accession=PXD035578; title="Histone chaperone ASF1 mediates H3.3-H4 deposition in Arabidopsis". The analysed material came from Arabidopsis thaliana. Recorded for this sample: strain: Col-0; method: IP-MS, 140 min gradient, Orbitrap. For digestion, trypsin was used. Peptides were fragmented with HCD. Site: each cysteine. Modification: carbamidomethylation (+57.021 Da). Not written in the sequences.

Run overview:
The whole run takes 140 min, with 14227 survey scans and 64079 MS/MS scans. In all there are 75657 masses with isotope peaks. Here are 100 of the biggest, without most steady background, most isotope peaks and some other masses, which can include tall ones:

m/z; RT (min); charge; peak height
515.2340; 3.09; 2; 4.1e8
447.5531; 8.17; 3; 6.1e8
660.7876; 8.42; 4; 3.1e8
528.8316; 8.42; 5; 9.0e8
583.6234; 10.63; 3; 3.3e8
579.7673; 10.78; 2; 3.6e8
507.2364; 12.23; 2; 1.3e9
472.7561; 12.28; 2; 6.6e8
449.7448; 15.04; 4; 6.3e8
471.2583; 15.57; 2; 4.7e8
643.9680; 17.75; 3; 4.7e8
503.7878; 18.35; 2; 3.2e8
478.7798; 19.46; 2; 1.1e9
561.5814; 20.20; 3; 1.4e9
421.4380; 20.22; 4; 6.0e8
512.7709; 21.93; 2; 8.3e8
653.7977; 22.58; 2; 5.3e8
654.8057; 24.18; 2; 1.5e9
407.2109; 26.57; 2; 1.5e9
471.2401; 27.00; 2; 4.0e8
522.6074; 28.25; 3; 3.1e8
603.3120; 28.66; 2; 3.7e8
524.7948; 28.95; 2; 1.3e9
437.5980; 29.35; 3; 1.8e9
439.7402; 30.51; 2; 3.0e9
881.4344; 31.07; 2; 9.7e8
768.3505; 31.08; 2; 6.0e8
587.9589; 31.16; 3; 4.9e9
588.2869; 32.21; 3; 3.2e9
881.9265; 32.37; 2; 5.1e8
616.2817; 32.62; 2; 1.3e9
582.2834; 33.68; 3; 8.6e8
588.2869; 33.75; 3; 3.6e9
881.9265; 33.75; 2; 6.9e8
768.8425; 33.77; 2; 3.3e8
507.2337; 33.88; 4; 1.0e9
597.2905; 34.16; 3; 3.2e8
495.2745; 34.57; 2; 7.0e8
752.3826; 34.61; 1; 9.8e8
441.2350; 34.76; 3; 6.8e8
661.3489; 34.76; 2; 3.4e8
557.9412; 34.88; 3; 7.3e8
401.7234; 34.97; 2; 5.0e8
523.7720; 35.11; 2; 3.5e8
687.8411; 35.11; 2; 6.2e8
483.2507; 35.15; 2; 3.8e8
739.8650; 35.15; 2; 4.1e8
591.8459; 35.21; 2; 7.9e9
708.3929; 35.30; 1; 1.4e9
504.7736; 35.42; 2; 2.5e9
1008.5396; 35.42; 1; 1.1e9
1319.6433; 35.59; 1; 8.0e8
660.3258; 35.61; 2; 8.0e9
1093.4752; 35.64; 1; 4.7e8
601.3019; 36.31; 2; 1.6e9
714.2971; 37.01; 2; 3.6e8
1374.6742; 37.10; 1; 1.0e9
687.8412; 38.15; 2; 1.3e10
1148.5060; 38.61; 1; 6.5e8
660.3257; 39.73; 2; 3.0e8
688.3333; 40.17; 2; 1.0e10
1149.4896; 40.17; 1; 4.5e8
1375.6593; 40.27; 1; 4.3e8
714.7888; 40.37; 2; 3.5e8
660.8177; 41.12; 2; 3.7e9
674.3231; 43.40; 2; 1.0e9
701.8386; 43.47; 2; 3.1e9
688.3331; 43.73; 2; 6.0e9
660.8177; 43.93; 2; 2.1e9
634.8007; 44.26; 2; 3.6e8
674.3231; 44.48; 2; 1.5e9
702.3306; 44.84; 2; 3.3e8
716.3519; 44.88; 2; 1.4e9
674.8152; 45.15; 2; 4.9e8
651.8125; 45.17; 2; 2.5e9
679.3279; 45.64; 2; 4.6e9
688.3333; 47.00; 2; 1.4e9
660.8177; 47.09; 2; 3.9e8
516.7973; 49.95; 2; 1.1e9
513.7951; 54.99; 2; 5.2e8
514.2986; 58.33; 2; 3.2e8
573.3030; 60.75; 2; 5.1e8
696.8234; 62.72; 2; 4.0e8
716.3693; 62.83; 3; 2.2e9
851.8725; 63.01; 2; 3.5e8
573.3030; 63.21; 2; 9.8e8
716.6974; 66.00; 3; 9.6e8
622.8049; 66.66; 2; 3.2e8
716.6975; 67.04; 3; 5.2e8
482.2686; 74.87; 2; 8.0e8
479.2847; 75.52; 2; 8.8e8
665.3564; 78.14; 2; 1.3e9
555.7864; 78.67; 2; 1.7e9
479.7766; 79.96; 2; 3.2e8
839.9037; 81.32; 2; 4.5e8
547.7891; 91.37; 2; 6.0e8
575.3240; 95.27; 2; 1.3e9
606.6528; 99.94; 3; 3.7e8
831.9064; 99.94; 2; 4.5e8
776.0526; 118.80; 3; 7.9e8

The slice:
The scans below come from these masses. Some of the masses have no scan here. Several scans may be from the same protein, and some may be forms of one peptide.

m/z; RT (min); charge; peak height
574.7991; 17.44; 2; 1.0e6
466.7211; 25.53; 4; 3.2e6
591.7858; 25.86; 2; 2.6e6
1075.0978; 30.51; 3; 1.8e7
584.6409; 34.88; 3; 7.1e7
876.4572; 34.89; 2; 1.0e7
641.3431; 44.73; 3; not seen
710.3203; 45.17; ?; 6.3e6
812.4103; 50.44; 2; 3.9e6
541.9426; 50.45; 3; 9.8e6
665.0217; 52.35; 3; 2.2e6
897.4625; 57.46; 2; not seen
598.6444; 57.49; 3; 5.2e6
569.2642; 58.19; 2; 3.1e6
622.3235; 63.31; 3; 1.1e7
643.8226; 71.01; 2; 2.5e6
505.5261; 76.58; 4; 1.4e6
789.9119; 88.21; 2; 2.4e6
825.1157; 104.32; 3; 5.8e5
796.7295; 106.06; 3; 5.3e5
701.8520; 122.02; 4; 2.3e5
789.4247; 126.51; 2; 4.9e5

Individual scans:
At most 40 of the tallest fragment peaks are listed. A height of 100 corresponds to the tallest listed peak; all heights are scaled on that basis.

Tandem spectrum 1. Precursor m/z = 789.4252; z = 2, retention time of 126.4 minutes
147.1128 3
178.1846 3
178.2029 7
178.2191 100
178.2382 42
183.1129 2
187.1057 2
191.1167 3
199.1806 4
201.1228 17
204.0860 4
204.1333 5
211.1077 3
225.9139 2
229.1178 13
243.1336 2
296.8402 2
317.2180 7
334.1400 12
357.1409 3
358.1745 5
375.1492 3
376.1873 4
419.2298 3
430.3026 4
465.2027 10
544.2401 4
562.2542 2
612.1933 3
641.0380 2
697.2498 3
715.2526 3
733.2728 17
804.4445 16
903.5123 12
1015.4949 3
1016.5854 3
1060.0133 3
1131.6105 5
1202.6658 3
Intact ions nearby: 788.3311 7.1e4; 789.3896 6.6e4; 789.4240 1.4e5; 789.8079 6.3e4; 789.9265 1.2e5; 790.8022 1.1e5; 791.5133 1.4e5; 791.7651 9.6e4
Sequence: EVFADIVSASEILGK
Assignment confidence: firm
Close rivals: none
From: Alpha-L-fucosidase 2 (FUC95A, Q8L7W8)
Peak identities:
y1 +K	147.1128
y2 +G	204.1333
y3 +L	317.2180
y4 +I	430.3026
y8	804.4445
y9 +V	903.5123
y10 +I	1016.5854
y11 +D	1131.6105
y12 +A	1202.6658
b2 +EV	229.1178
b3 +F	376.1873
b5 +AD	562.2542
y2-NH3	187.1057
b2-H2O	211.1077
b3-H2O	358.1745
b5-H2O	544.2401
a2	201.1228
int(FAD)	334.1400
int(SASE)	375.1492

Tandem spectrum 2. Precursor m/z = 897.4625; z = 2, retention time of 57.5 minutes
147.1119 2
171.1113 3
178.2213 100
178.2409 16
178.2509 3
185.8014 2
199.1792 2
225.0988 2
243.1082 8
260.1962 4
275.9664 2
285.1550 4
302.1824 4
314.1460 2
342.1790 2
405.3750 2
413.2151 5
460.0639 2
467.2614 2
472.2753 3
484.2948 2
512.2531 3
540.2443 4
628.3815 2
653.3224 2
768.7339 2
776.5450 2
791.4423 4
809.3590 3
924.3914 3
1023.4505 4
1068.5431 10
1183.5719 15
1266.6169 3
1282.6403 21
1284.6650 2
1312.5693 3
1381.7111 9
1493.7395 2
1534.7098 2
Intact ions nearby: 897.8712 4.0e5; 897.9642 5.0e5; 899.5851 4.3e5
Sequence: VANQVVDNYYRPDLK
Assignment confidence: firm
Close rivals: none
From: Large ribosomal subunit protein eL28z (RPL28A, O82204) (or a close relative)
Peak identities:
y1 +K	147.1119
y2 +L	260.1962
y4 +PD	472.2753
y5 +R	628.3815
y6 +Y	791.4423
y8 +NY	1068.5431
y9 +D	1183.5719
y10 +V	1282.6403
y11 +V	1381.7111
b2 +VA	171.1113
b3 +N	285.1550
b4 +Q	413.2151
b13	1534.7098
b11-NH3++	653.3224
int(ANQ)	314.1460
int(NQV)	342.1790

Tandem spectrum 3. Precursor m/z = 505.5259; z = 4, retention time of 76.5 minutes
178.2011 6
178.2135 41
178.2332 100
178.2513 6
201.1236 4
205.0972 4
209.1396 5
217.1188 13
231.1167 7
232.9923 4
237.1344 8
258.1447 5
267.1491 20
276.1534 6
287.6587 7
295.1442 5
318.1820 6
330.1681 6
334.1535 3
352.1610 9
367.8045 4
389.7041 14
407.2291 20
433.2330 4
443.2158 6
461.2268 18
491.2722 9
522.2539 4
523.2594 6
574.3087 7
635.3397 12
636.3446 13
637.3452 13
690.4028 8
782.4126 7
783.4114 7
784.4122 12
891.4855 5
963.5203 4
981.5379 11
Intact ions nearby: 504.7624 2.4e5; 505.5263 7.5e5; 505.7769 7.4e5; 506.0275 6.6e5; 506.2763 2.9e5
Sequence: HVSHLFGLFPGHTITVEK
Assignment confidence: good
Close rivals: none
From: Alpha-L-fucosidase 2 (FUC95A, Q8L7W8)
Peak identities:
y2 +EK	276.1534
y6	690.4028
y9 +PGH	981.5379
y9++	491.2722
b2 +HV	237.1344
b4 +SH	461.2268
b4++	231.1167
b5 +L	574.3087
b5++	287.6587
b7++ +FG	389.7041
b8 +L	891.4855
y2-H2O	258.1447
y9-H2O	963.5203
b4-H2O	443.2158
a2	209.1396
a4	433.2330
int(LFG)	318.1820
int(TVE)	330.1681

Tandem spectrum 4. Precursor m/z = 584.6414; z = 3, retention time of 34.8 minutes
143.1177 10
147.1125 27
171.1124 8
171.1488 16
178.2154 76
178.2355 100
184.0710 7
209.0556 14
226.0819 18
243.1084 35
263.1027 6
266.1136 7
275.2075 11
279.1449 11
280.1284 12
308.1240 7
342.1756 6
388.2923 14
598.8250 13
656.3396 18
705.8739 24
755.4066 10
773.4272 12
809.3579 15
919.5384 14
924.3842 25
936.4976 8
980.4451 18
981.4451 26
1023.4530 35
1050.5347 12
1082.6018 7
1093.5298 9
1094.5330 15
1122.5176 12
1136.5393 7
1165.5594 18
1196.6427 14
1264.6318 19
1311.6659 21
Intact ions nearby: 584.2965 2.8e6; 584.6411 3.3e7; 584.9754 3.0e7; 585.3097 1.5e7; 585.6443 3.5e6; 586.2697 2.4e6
Sequence: NQVVDNYYRPDLKK
Assignment confidence: firm
Close rivals: none
From: Large ribosomal subunit protein eL28z (RPL28A, O82204) (or a close relative)
Peak identities:
y1 +K	147.1125
y2 +K	275.2075
y3 +L	388.2923
y7	919.5384
y8 +Y	1082.6018
y9 +N	1196.6427
y9++	598.8250
y10 +D	1311.6659
y10++	656.3396
y11++ +V	705.8739
y12++ +V	755.4066
b2 +NQ	243.1084
b3 +V	342.1756
b2-NH3	226.0819

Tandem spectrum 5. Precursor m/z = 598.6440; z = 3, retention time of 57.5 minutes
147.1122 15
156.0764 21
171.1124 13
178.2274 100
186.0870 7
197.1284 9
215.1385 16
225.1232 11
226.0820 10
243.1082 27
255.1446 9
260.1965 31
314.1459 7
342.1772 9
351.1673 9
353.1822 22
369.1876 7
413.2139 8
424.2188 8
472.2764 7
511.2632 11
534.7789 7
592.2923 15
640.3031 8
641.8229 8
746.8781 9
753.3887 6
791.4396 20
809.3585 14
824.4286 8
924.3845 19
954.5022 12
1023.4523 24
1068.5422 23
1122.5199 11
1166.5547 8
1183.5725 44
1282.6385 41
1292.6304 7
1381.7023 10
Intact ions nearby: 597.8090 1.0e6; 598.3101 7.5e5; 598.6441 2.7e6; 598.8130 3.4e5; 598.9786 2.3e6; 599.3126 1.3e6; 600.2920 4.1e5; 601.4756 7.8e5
Same neutral mass as scan 2, in a different charge state and at about the same time. Recurring here: scan 2's y1, y2, y4, y6, y8, y9, y10 and y11.
Sequence: VANQVVDNYYRPDLK
Assignment confidence: firm
Close rivals: none
From: Large ribosomal subunit protein eL28z (RPL28A, O82204) (or a close relative)
Peak identities:
y1 +K	147.1122
y2 +L	260.1965
y4 +PD	472.2764
y6 +YR	791.4396
y7 +Y	954.5022
y8 +N	1068.5422
y8++	534.7789
y9 +D	1183.5725
y9++	592.2923
y10 +V	1282.6385
y10++	641.8229
y11 +V	1381.7023
b2 +VA	171.1124
b4 +NQ	413.2139
b10	1166.5547
y12-NH3++	746.8781
int(AN)	186.0870
int(NQ)	243.1082
int(ANQ)	314.1459
int(NQV)	342.1772
int(RPD)	369.1876

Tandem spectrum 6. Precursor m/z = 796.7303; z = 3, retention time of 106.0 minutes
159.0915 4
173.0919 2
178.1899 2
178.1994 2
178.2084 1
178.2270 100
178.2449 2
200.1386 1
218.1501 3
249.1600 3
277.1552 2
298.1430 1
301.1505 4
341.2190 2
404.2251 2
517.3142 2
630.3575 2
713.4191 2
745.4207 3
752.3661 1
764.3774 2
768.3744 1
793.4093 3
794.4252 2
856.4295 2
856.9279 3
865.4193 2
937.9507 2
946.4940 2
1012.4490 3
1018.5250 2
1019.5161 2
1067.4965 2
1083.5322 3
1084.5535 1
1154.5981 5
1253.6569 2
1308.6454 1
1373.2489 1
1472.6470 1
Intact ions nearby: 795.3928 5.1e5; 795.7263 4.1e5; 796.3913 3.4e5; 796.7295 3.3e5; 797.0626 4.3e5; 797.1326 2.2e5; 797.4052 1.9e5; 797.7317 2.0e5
Sequence: TAQVNYGASGWVAHQVSDIWAK
Assignment confidence: good
Close rivals: none
From: Alpha-L-fucosidase 2 (FUC95A, Q8L7W8)
Peak identities:
y2 +AK	218.1501
y3 +W	404.2251
y4 +I	517.3142
y8	946.4940
y10 +AH	1154.5981
y11 +V	1253.6569
y16++	856.4295
y17++ +Y	937.9507
b2 +TA	173.0919
b3 +Q	301.1505
y2-H2O	200.1386
W immonium	159.0915
y16++ iso1	856.9279

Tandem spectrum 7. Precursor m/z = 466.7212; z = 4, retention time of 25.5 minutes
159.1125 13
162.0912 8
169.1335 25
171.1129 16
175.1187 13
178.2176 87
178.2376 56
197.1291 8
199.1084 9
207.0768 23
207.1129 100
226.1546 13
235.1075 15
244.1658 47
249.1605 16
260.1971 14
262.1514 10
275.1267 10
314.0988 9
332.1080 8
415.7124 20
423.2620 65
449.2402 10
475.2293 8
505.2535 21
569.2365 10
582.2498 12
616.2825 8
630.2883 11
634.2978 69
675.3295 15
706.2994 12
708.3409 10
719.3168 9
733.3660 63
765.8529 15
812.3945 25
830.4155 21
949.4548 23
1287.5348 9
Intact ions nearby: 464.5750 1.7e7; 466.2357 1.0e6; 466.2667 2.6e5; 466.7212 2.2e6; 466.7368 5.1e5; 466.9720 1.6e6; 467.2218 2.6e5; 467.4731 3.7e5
Sequence: VSFDSELHHHSETNPK
Assignment confidence: good
Close rivals: none
From: Alpha-L-fucosidase 2 (FUC95A, Q8L7W8)
Peak identities:
y2 +PK	244.1658
y6	675.3295
y7 +H	812.3945
y8 +H	949.4548
y8++	475.2293
y12++	708.3409
y13++ +D	765.8529
y2-H2O	226.1546
a2	159.1125

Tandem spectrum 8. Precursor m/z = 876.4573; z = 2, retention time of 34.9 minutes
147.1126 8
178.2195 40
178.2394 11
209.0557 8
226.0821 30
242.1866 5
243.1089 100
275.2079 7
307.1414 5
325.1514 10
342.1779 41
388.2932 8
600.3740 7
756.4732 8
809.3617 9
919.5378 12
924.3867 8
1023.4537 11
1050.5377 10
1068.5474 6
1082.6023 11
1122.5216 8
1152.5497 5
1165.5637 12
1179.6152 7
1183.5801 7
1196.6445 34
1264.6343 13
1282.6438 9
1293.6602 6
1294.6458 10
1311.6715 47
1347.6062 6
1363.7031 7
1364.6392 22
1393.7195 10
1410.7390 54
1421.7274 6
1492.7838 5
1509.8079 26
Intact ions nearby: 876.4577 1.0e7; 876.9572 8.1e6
The same neutral mass as scan 4, in a different charge state and at about the same time. The peaks in common include scan 4's b3, y1, y2, y3, y7, y8, y9 and y10.
Sequence: NQVVDNYYRPDLKK
Assignment confidence: firm
Close rivals: none
From: Large ribosomal subunit protein eL28z (RPL28A, O82204) (or a close relative)
Peak identities:
y1 +K	147.1126
y2 +K	275.2079
y3 +L	388.2932
y5 +PD	600.3740
y6 +R	756.4732
y7 +Y	919.5378
y8 +Y	1082.6023
y9 +N	1196.6445
y10 +D	1311.6715
y11 +V	1410.7390
y12 +V	1509.8079
b2 +NQ	243.1089
b3 +V	342.1779
b9	1152.5497
y9-NH3	1179.6152
y10-H2O	1293.6602
y10-NH3	1294.6458
y11-NH3	1393.7195
y12-NH3	1492.7838
b2-NH3	226.0821
b3-NH3	325.1514
b11-NH3	1347.6062
int(LK)	242.1866

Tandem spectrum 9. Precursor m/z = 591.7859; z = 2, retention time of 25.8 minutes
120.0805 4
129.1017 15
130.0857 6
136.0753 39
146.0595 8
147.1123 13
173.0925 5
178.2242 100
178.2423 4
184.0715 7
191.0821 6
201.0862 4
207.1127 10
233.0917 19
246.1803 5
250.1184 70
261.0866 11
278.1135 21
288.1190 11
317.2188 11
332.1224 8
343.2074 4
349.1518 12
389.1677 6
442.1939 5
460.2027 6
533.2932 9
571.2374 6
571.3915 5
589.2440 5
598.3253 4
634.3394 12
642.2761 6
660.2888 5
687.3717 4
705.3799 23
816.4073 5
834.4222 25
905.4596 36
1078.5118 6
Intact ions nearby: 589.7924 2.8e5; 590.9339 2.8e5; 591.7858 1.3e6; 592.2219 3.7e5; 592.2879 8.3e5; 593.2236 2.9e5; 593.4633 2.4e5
Sequence: NYAEATSEAVK
Assignment confidence: firm
Close rivals: none
From: Alpha-L-fucosidase 2 (FUC95A, Q8L7W8)
Peak identities:
y1 +K	147.1123
y2 +V	246.1803
y3 +A	317.2188
y5 +SE	533.2932
y6 +T	634.3394
y7 +A	705.3799
y8 +E	834.4222
y9 +A	905.4596
b2 +NY	278.1135
b3 +A	349.1518
y1-H2O	129.1017
y1-NH3	130.0857
y7-H2O	687.3717
y8-H2O	816.4073
b2-NH3	261.0866
b3-NH3	332.1224
a2	250.1184
int(AT)	173.0925
int(AE)	201.0862
int(SEA)	288.1190
int(EATS)	389.1677
Y immonium	136.0753

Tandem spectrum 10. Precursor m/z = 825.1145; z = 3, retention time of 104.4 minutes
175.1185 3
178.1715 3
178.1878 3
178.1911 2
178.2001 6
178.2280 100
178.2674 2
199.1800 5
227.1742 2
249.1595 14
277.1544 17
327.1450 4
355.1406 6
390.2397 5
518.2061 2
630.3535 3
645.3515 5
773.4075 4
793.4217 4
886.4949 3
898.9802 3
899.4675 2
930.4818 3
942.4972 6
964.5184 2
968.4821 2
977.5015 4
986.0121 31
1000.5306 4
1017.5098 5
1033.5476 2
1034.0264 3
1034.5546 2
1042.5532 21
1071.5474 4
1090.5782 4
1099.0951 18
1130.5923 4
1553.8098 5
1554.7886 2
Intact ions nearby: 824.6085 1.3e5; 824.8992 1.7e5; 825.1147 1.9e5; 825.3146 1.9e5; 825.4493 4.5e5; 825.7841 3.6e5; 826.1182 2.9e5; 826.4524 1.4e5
Sequence: YLLISSSRPGTQVANLQGIWNR
Assignment confidence: firm
Close rivals: none
From: Alpha-L-fucosidase 2 (FUC95A, Q8L7W8)
Peak identities:
y1 +R	175.1185
y5	645.3515
y6 +Q	773.4075
y7 +L	886.4949
y8 +N	1000.5306
y14	1553.8098
y16++ +SR	898.9802
y17++ +S	942.4972
y18++ +S	986.0121
y19++ +I	1042.5532
y20++ +L	1099.0951
b2 +YL	277.1544
b3 +L	390.2397
y18-NH3++	977.5015
y19-H2O++	1033.5476
y20-NH3++	1090.5782
a2	249.1595
int(LL-CO)	199.1800
int(LL)	227.1742

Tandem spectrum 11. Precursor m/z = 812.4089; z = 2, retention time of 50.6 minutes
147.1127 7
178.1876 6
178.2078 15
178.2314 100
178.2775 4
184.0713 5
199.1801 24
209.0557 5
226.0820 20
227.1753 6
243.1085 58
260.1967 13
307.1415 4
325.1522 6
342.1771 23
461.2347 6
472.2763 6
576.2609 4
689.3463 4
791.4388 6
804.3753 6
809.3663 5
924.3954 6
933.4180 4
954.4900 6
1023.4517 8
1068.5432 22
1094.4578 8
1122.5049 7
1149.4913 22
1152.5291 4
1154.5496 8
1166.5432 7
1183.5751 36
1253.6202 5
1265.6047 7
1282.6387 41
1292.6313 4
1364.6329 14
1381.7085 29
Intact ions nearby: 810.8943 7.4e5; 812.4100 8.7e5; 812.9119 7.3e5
Relative to scan 8, this peptide measures about 128.10 Da lighter. Shared peaks include scan 8's b2, b3 and y1. Moved by the same mass: scan 8's y3 to 260.1967 (y2 here), y5 to 472.2763 (y4 here), y7 to 791.4388 (y6 here), y9 to 1068.5432 (y8 here), y10 to 1183.5751 (y9 here).
Sequence: NQVVDNYYRPDLK
Assignment confidence: firm
Close rivals: none
From: Large ribosomal subunit protein eL28z (RPL28A, O82204) (or a close relative)
Peak identities:
y1 +K	147.1127
y2 +L	260.1967
y4 +PD	472.2763
y6 +YR	791.4388
y8 +NY	1068.5432
y9 +D	1183.5751
y10 +V	1282.6387
y11 +V	1381.7085
b2 +NQ	243.1085
b3 +V	342.1771
b11	1364.6329
y9-NH3	1166.5432
y10-NH3	1265.6047
b2-NH3	226.0820
b3-NH3	325.1522

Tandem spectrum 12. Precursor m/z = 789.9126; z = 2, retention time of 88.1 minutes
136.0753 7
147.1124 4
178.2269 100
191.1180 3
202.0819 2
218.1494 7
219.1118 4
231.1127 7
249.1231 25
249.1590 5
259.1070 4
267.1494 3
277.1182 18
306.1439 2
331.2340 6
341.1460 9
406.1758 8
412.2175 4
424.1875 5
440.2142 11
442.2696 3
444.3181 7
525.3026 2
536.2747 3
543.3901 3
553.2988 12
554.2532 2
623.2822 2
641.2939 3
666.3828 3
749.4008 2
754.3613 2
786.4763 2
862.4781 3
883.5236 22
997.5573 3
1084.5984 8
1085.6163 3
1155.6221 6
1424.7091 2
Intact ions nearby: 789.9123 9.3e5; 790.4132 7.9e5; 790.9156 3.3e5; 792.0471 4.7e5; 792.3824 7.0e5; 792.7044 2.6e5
Sequence: EFFASNPDQVIIAK
Assignment confidence: firm
Close rivals: none
From: Alpha-L-fucosidase 2 (FUC95A, Q8L7W8)
Peak identities:
y1 +K	147.1124
y2 +A	218.1494
y3 +I	331.2340
y4 +I	444.3181
y5 +V	543.3901
y7 +DQ	786.4763
y8 +P	883.5236
y8++	442.2696
y9 +N	997.5573
y10 +S	1084.5984
y11 +A	1155.6221
b2 +EF	277.1182
b3 +F	424.1875
b2-H2O	259.1070
b3-H2O	406.1758
a2	249.1231
int(FA-CO)	191.1180
int(SN)	202.0819
int(FA)	219.1118
int(FAS)	306.1439
int(PDQ)	341.1460
int(PDQV)	440.2142
int(PDQVI)	553.2988
int(PDQVII)	666.3828

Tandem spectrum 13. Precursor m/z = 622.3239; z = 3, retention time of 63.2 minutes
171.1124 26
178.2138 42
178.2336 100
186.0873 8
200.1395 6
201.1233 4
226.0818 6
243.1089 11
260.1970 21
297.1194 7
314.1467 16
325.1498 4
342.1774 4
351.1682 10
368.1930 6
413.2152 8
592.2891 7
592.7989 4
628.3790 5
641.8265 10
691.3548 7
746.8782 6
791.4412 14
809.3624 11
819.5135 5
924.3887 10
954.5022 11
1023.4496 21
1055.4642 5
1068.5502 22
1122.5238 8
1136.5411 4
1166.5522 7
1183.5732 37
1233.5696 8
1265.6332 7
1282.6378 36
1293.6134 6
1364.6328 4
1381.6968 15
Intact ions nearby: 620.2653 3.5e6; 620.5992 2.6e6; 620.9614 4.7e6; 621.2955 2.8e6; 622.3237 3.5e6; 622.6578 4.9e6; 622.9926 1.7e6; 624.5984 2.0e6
Compared with scan 2, the neutral mass is about 71.04 Da heavier. The peaks in common include that scan's y2, y5, y6, y8, y9, y10 and y11.
Sequence: AVANQVVDNYYRPDLK
Assignment confidence: firm
Close rivals: none
From: Large ribosomal subunit protein eL28z (RPL28A, O82204)
Peak identities:
y2 +LK	260.1970
y5 +RPD	628.3790
y6 +Y	791.4412
y7 +Y	954.5022
y8 +N	1068.5502
y9 +D	1183.5732
y9++	592.2891
y10 +V	1282.6378
y10++	641.8265
y11 +V	1381.6968
y11++	691.3548
b2 +AV	171.1124
y9-NH3	1166.5522
y12-NH3++	746.8782
int(AN)	186.0873
int(NQ)	243.1089
int(ANQ)	314.1467
int(NQV)	342.1774
int(VANQ)	413.2152

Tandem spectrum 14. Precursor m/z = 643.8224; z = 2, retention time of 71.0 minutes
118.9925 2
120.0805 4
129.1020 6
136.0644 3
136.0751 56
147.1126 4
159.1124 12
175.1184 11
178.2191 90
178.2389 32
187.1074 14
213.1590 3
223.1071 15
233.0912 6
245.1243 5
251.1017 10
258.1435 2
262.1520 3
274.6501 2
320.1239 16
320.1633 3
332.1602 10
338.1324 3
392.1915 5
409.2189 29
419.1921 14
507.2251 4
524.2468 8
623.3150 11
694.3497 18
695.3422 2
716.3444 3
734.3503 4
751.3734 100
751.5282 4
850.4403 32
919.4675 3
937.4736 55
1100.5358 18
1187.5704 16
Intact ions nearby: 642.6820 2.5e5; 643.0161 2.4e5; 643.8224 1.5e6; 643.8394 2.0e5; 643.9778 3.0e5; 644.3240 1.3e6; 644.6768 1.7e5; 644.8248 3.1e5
Sequence: VSYSVGAVDFSR
Assignment confidence: firm
Close rivals: none
From: Alpha-L-fucosidase 2 (FUC95A, Q8L7W8)
Peak identities:
y1 +R	175.1184
y2 +S	262.1520
y3 +F	409.2189
y4 +D	524.2468
y5 +V	623.3150
y6 +A	694.3497
y7 +G	751.3734
y8 +V	850.4403
y9 +S	937.4736
y10 +Y	1100.5358
y11 +S	1187.5704
b2 +VS	187.1074
y2-NH3	245.1243
y3-NH3	392.1915
y7-NH3	734.3503
y9-H2O	919.4675
b3-H2O	332.1602
b4-H2O	419.1921
a2	159.1124
int(SY-CO)	223.1071
int(SY-H2O)	233.0912
int(SY)	251.1017
int(SYS-H2O)	320.1239
int(SYS)	338.1324
F immonium	120.0805
Y immonium	136.0751

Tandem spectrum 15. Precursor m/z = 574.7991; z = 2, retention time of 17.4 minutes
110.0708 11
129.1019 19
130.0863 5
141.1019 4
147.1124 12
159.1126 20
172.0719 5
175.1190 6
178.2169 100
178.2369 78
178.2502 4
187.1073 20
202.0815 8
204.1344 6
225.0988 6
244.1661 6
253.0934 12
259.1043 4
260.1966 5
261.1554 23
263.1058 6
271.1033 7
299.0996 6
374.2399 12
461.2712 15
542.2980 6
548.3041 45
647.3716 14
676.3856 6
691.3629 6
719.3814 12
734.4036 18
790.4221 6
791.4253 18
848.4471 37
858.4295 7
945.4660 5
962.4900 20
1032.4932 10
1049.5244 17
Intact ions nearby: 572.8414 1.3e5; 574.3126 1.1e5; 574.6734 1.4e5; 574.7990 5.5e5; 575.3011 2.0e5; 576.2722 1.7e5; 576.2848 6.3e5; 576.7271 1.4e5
Sequence: VSNGGSVSSLGGK
Assignment confidence: firm
Close rivals: none
From: Alpha-L-fucosidase 2 (FUC95A, Q8L7W8)
Peak identities:
y1 +K	147.1124
y2 +G	204.1344
y3 +G	261.1554
y4 +L	374.2399
y5 +S	461.2712
y6 +S	548.3041
y7 +V	647.3716
y8 +S	734.4036
y9 +G	791.4253
y10 +G	848.4471
y11 +N	962.4900
y12 +S	1049.5244
b2 +VS	187.1073
b11	945.4660
y1-H2O	129.1019
y1-NH3	130.0863
y12-NH3	1032.4932
a2	159.1126
int(NG)	172.0719
int(SN)	202.0815
int(SNG)	259.1043

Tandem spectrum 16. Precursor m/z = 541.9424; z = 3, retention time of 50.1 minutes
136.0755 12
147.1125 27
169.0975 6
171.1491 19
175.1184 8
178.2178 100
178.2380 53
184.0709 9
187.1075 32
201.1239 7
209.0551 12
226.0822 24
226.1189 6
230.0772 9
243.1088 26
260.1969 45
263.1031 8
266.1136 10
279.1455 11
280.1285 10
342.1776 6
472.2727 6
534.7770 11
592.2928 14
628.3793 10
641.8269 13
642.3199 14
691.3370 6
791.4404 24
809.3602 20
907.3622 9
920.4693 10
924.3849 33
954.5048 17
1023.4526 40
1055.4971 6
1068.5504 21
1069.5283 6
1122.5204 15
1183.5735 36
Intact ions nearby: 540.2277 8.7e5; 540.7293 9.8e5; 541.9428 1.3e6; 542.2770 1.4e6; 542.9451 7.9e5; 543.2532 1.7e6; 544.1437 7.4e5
Same neutral mass as scan 11, in a different charge state and at about the same time. Recurring here: that scan's b2, b3, y1, y2, y4, y6, y8 and y9.
Sequence: NQVVDNYYRPDLK
Assignment confidence: firm
Close rivals: none
From: Large ribosomal subunit protein eL28z (RPL28A, O82204) (or a close relative)
Peak identities:
y1 +K	147.1125
y2 +L	260.1969
y4 +PD	472.2727
y5 +R	628.3793
y6 +Y	791.4404
y7 +Y	954.5048
y8 +N	1068.5504
y8++	534.7770
y9 +D	1183.5735
y9++	592.2928
y10++ +V	641.8269
b2 +NQ	243.1088
b3 +V	342.1776
b2-NH3	226.0822
Y immonium	136.0755

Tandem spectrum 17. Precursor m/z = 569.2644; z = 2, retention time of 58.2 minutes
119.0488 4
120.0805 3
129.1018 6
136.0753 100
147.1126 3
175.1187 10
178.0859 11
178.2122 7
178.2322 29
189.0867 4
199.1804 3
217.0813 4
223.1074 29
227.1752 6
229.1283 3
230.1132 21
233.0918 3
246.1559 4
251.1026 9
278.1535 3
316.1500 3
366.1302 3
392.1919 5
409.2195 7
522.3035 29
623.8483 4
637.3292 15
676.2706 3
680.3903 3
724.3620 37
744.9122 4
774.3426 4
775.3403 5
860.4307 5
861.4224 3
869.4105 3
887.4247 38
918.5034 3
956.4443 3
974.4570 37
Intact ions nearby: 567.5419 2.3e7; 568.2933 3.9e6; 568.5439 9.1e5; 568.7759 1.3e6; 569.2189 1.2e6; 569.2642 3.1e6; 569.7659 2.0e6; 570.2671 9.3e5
Sequence: YSYSDLYAR
Assignment confidence: firm
Close rivals: none
From: Alpha-L-fucosidase 2 (FUC95A, Q8L7W8)
Peak identities:
y1 +R	175.1187
y2 +A	246.1559
y3 +Y	409.2195
y4 +L	522.3035
y5 +D	637.3292
y6 +S	724.3620
y7 +Y	887.4247
y8 +S	974.4570
b2 +YS	251.1026
y2-NH3	229.1283
y3-NH3	392.1919
y7-H2O	869.4105
y8-H2O	956.4443
b2-H2O	233.0918
a2	223.1074
int(SDL)	316.1500
int(YSD)	366.1302
Y immonium	136.0753

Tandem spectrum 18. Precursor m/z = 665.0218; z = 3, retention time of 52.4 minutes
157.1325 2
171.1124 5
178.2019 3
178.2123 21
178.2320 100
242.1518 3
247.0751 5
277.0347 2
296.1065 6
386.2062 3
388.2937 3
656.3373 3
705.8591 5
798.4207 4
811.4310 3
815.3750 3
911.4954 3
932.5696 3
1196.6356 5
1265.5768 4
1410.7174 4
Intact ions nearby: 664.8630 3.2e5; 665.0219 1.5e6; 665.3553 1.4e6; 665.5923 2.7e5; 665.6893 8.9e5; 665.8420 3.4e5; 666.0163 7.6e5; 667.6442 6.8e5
Against scan 13, this peptide measures about 128.09 Da heavier. Shared peaks include that scan's b2. Moved by the same mass, divided by the ion's charge: that scan's y2 to 388.2937 (y3 here), y8 to 1196.6356 (y9 here), y9++ to 656.3373 (y10++ here), y10 to 1410.7174 (y11 here), y10++ to 705.8591 (y11++ here).
Sequence: AVANQVVDNYYRPDLKK
Assignment confidence: good
Close rivals: none
From: Large ribosomal subunit protein eL28z (RPL28A, O82204)
Peak identities:
y3 +LKK	388.2937
y9	1196.6356
y10++ +D	656.3373
y11 +V	1410.7174
y11++	705.8591
b2 +AV	171.1124
b3 +A	242.1518

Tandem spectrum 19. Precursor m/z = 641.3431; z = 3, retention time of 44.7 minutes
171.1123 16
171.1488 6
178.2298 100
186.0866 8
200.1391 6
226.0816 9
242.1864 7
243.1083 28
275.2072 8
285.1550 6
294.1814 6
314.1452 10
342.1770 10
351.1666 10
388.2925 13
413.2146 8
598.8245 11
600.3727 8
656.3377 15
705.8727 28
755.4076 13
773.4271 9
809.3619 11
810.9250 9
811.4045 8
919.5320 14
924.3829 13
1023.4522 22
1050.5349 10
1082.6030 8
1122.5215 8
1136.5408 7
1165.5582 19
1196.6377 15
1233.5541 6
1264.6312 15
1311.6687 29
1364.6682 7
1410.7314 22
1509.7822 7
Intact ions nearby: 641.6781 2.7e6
Compared with scan 18, this peptide measures about 71.04 Da lighter. Recurring here: scan 18's y3, y9, y10++, y11 and y11++. Moved by the same mass: that scan's b3 to 171.1123 (b2 here).
Sequence: VANQVVDNYYRPDLKK
Assignment confidence: firm
Close rivals: none
From: Large ribosomal subunit protein eL28z (RPL28A, O82204) (or a close relative)
Peak identities:
y2 +KK	275.2072
y3 +L	388.2925
y5 +PD	600.3727
y7 +YR	919.5320
y8 +Y	1082.6030
y9 +N	1196.6377
y9++	598.8245
y10 +D	1311.6687
y10++	656.3377
y11 +V	1410.7314
y11++	705.8727
y12++ +V	755.4076
b2 +VA	171.1123
b3 +N	285.1550
b4 +Q	413.2146
y13-NH3++	810.9250
int(AN)	186.0866
int(LK)	242.1864
int(NQ)	243.1083
int(ANQ)	314.1452
int(NQV)	342.1770

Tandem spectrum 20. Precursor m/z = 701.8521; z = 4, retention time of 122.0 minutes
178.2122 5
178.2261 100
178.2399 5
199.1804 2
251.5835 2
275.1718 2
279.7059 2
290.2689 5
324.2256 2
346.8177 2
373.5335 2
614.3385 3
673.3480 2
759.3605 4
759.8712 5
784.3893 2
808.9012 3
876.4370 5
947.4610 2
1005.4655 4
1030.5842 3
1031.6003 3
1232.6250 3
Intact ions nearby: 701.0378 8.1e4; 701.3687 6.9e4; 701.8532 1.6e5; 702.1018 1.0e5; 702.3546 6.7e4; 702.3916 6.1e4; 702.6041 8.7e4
Sequence: LSGQPSDVYQIVGDLNLEFDSSHRK
Assignment confidence: good
Close rivals: none
From: Alpha-L-fucosidase 2 (FUC95A, Q8L7W8)
Peak identities:
y5	614.3385
y7 +FD	876.4370
y8 +E	1005.4655
y10 +NL	1232.6250
y11++ +L	673.3480
y13++ +GD	759.3605
y14++ +V	808.9012
b8	784.3893
b9 +Y	947.4610

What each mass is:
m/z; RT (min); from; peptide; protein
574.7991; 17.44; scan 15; VSNGGSVSSLGGK; FUC95A
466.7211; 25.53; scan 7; VSFDSELHHHSETNPK; FUC95A
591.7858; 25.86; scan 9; NYAEATSEAVK; FUC95A
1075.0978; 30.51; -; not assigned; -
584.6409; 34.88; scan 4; NQVVDNYYRPDLKK; RPL28A (or a close relative)
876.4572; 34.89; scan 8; NQVVDNYYRPDLKK; RPL28A (or a close relative)
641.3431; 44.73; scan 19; VANQVVDNYYRPDLKK; RPL28A (or a close relative)
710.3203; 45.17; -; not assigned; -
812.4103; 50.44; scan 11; NQVVDNYYRPDLK; RPL28A (or a close relative)
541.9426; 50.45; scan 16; NQVVDNYYRPDLK; RPL28A (or a close relative)
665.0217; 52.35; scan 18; AVANQVVDNYYRPDLKK; RPL28A
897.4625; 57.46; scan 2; VANQVVDNYYRPDLK; RPL28A (or a close relative)
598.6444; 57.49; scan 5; VANQVVDNYYRPDLK; RPL28A (or a close relative)
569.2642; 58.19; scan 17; YSYSDLYAR; FUC95A
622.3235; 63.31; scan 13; AVANQVVDNYYRPDLK; RPL28A
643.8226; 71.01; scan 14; VSYSVGAVDFSR; FUC95A
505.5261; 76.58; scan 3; HVSHLFGLFPGHTITVEK; FUC95A
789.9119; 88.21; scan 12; EFFASNPDQVIIAK; FUC95A
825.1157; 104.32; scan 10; YLLISSSRPGTQVANLQGIWNR; FUC95A
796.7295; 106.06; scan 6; TAQVNYGASGWVAHQVSDIWAK; FUC95A
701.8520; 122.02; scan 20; LSGQPSDVYQIVGDLNLEFDSSHRK; FUC95A
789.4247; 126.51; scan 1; EVFADIVSASEILGK; FUC95A

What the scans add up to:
- Scans 1, 3, 6, 7, 9, 10, 12, 14, 15, 17 and 20: 11 peptides of Alpha-L-fucosidase 2 (FUC95A, Q8L7W8). These scans cover residues 122-157, 176-201, 214-229, 275-287, 335-343, 399-420, 469-490, 589-603 and 646-663 of its 843 residues.
- Scans 2, 4, 5, 8, 11, 13, 16, 18 and 19: 6 peptides of Large ribosomal subunit protein eL28z (RPL28A, O82204). These scans cover residues 100-116 of its 143 residues. 4 of the peptides could also come from a close relative.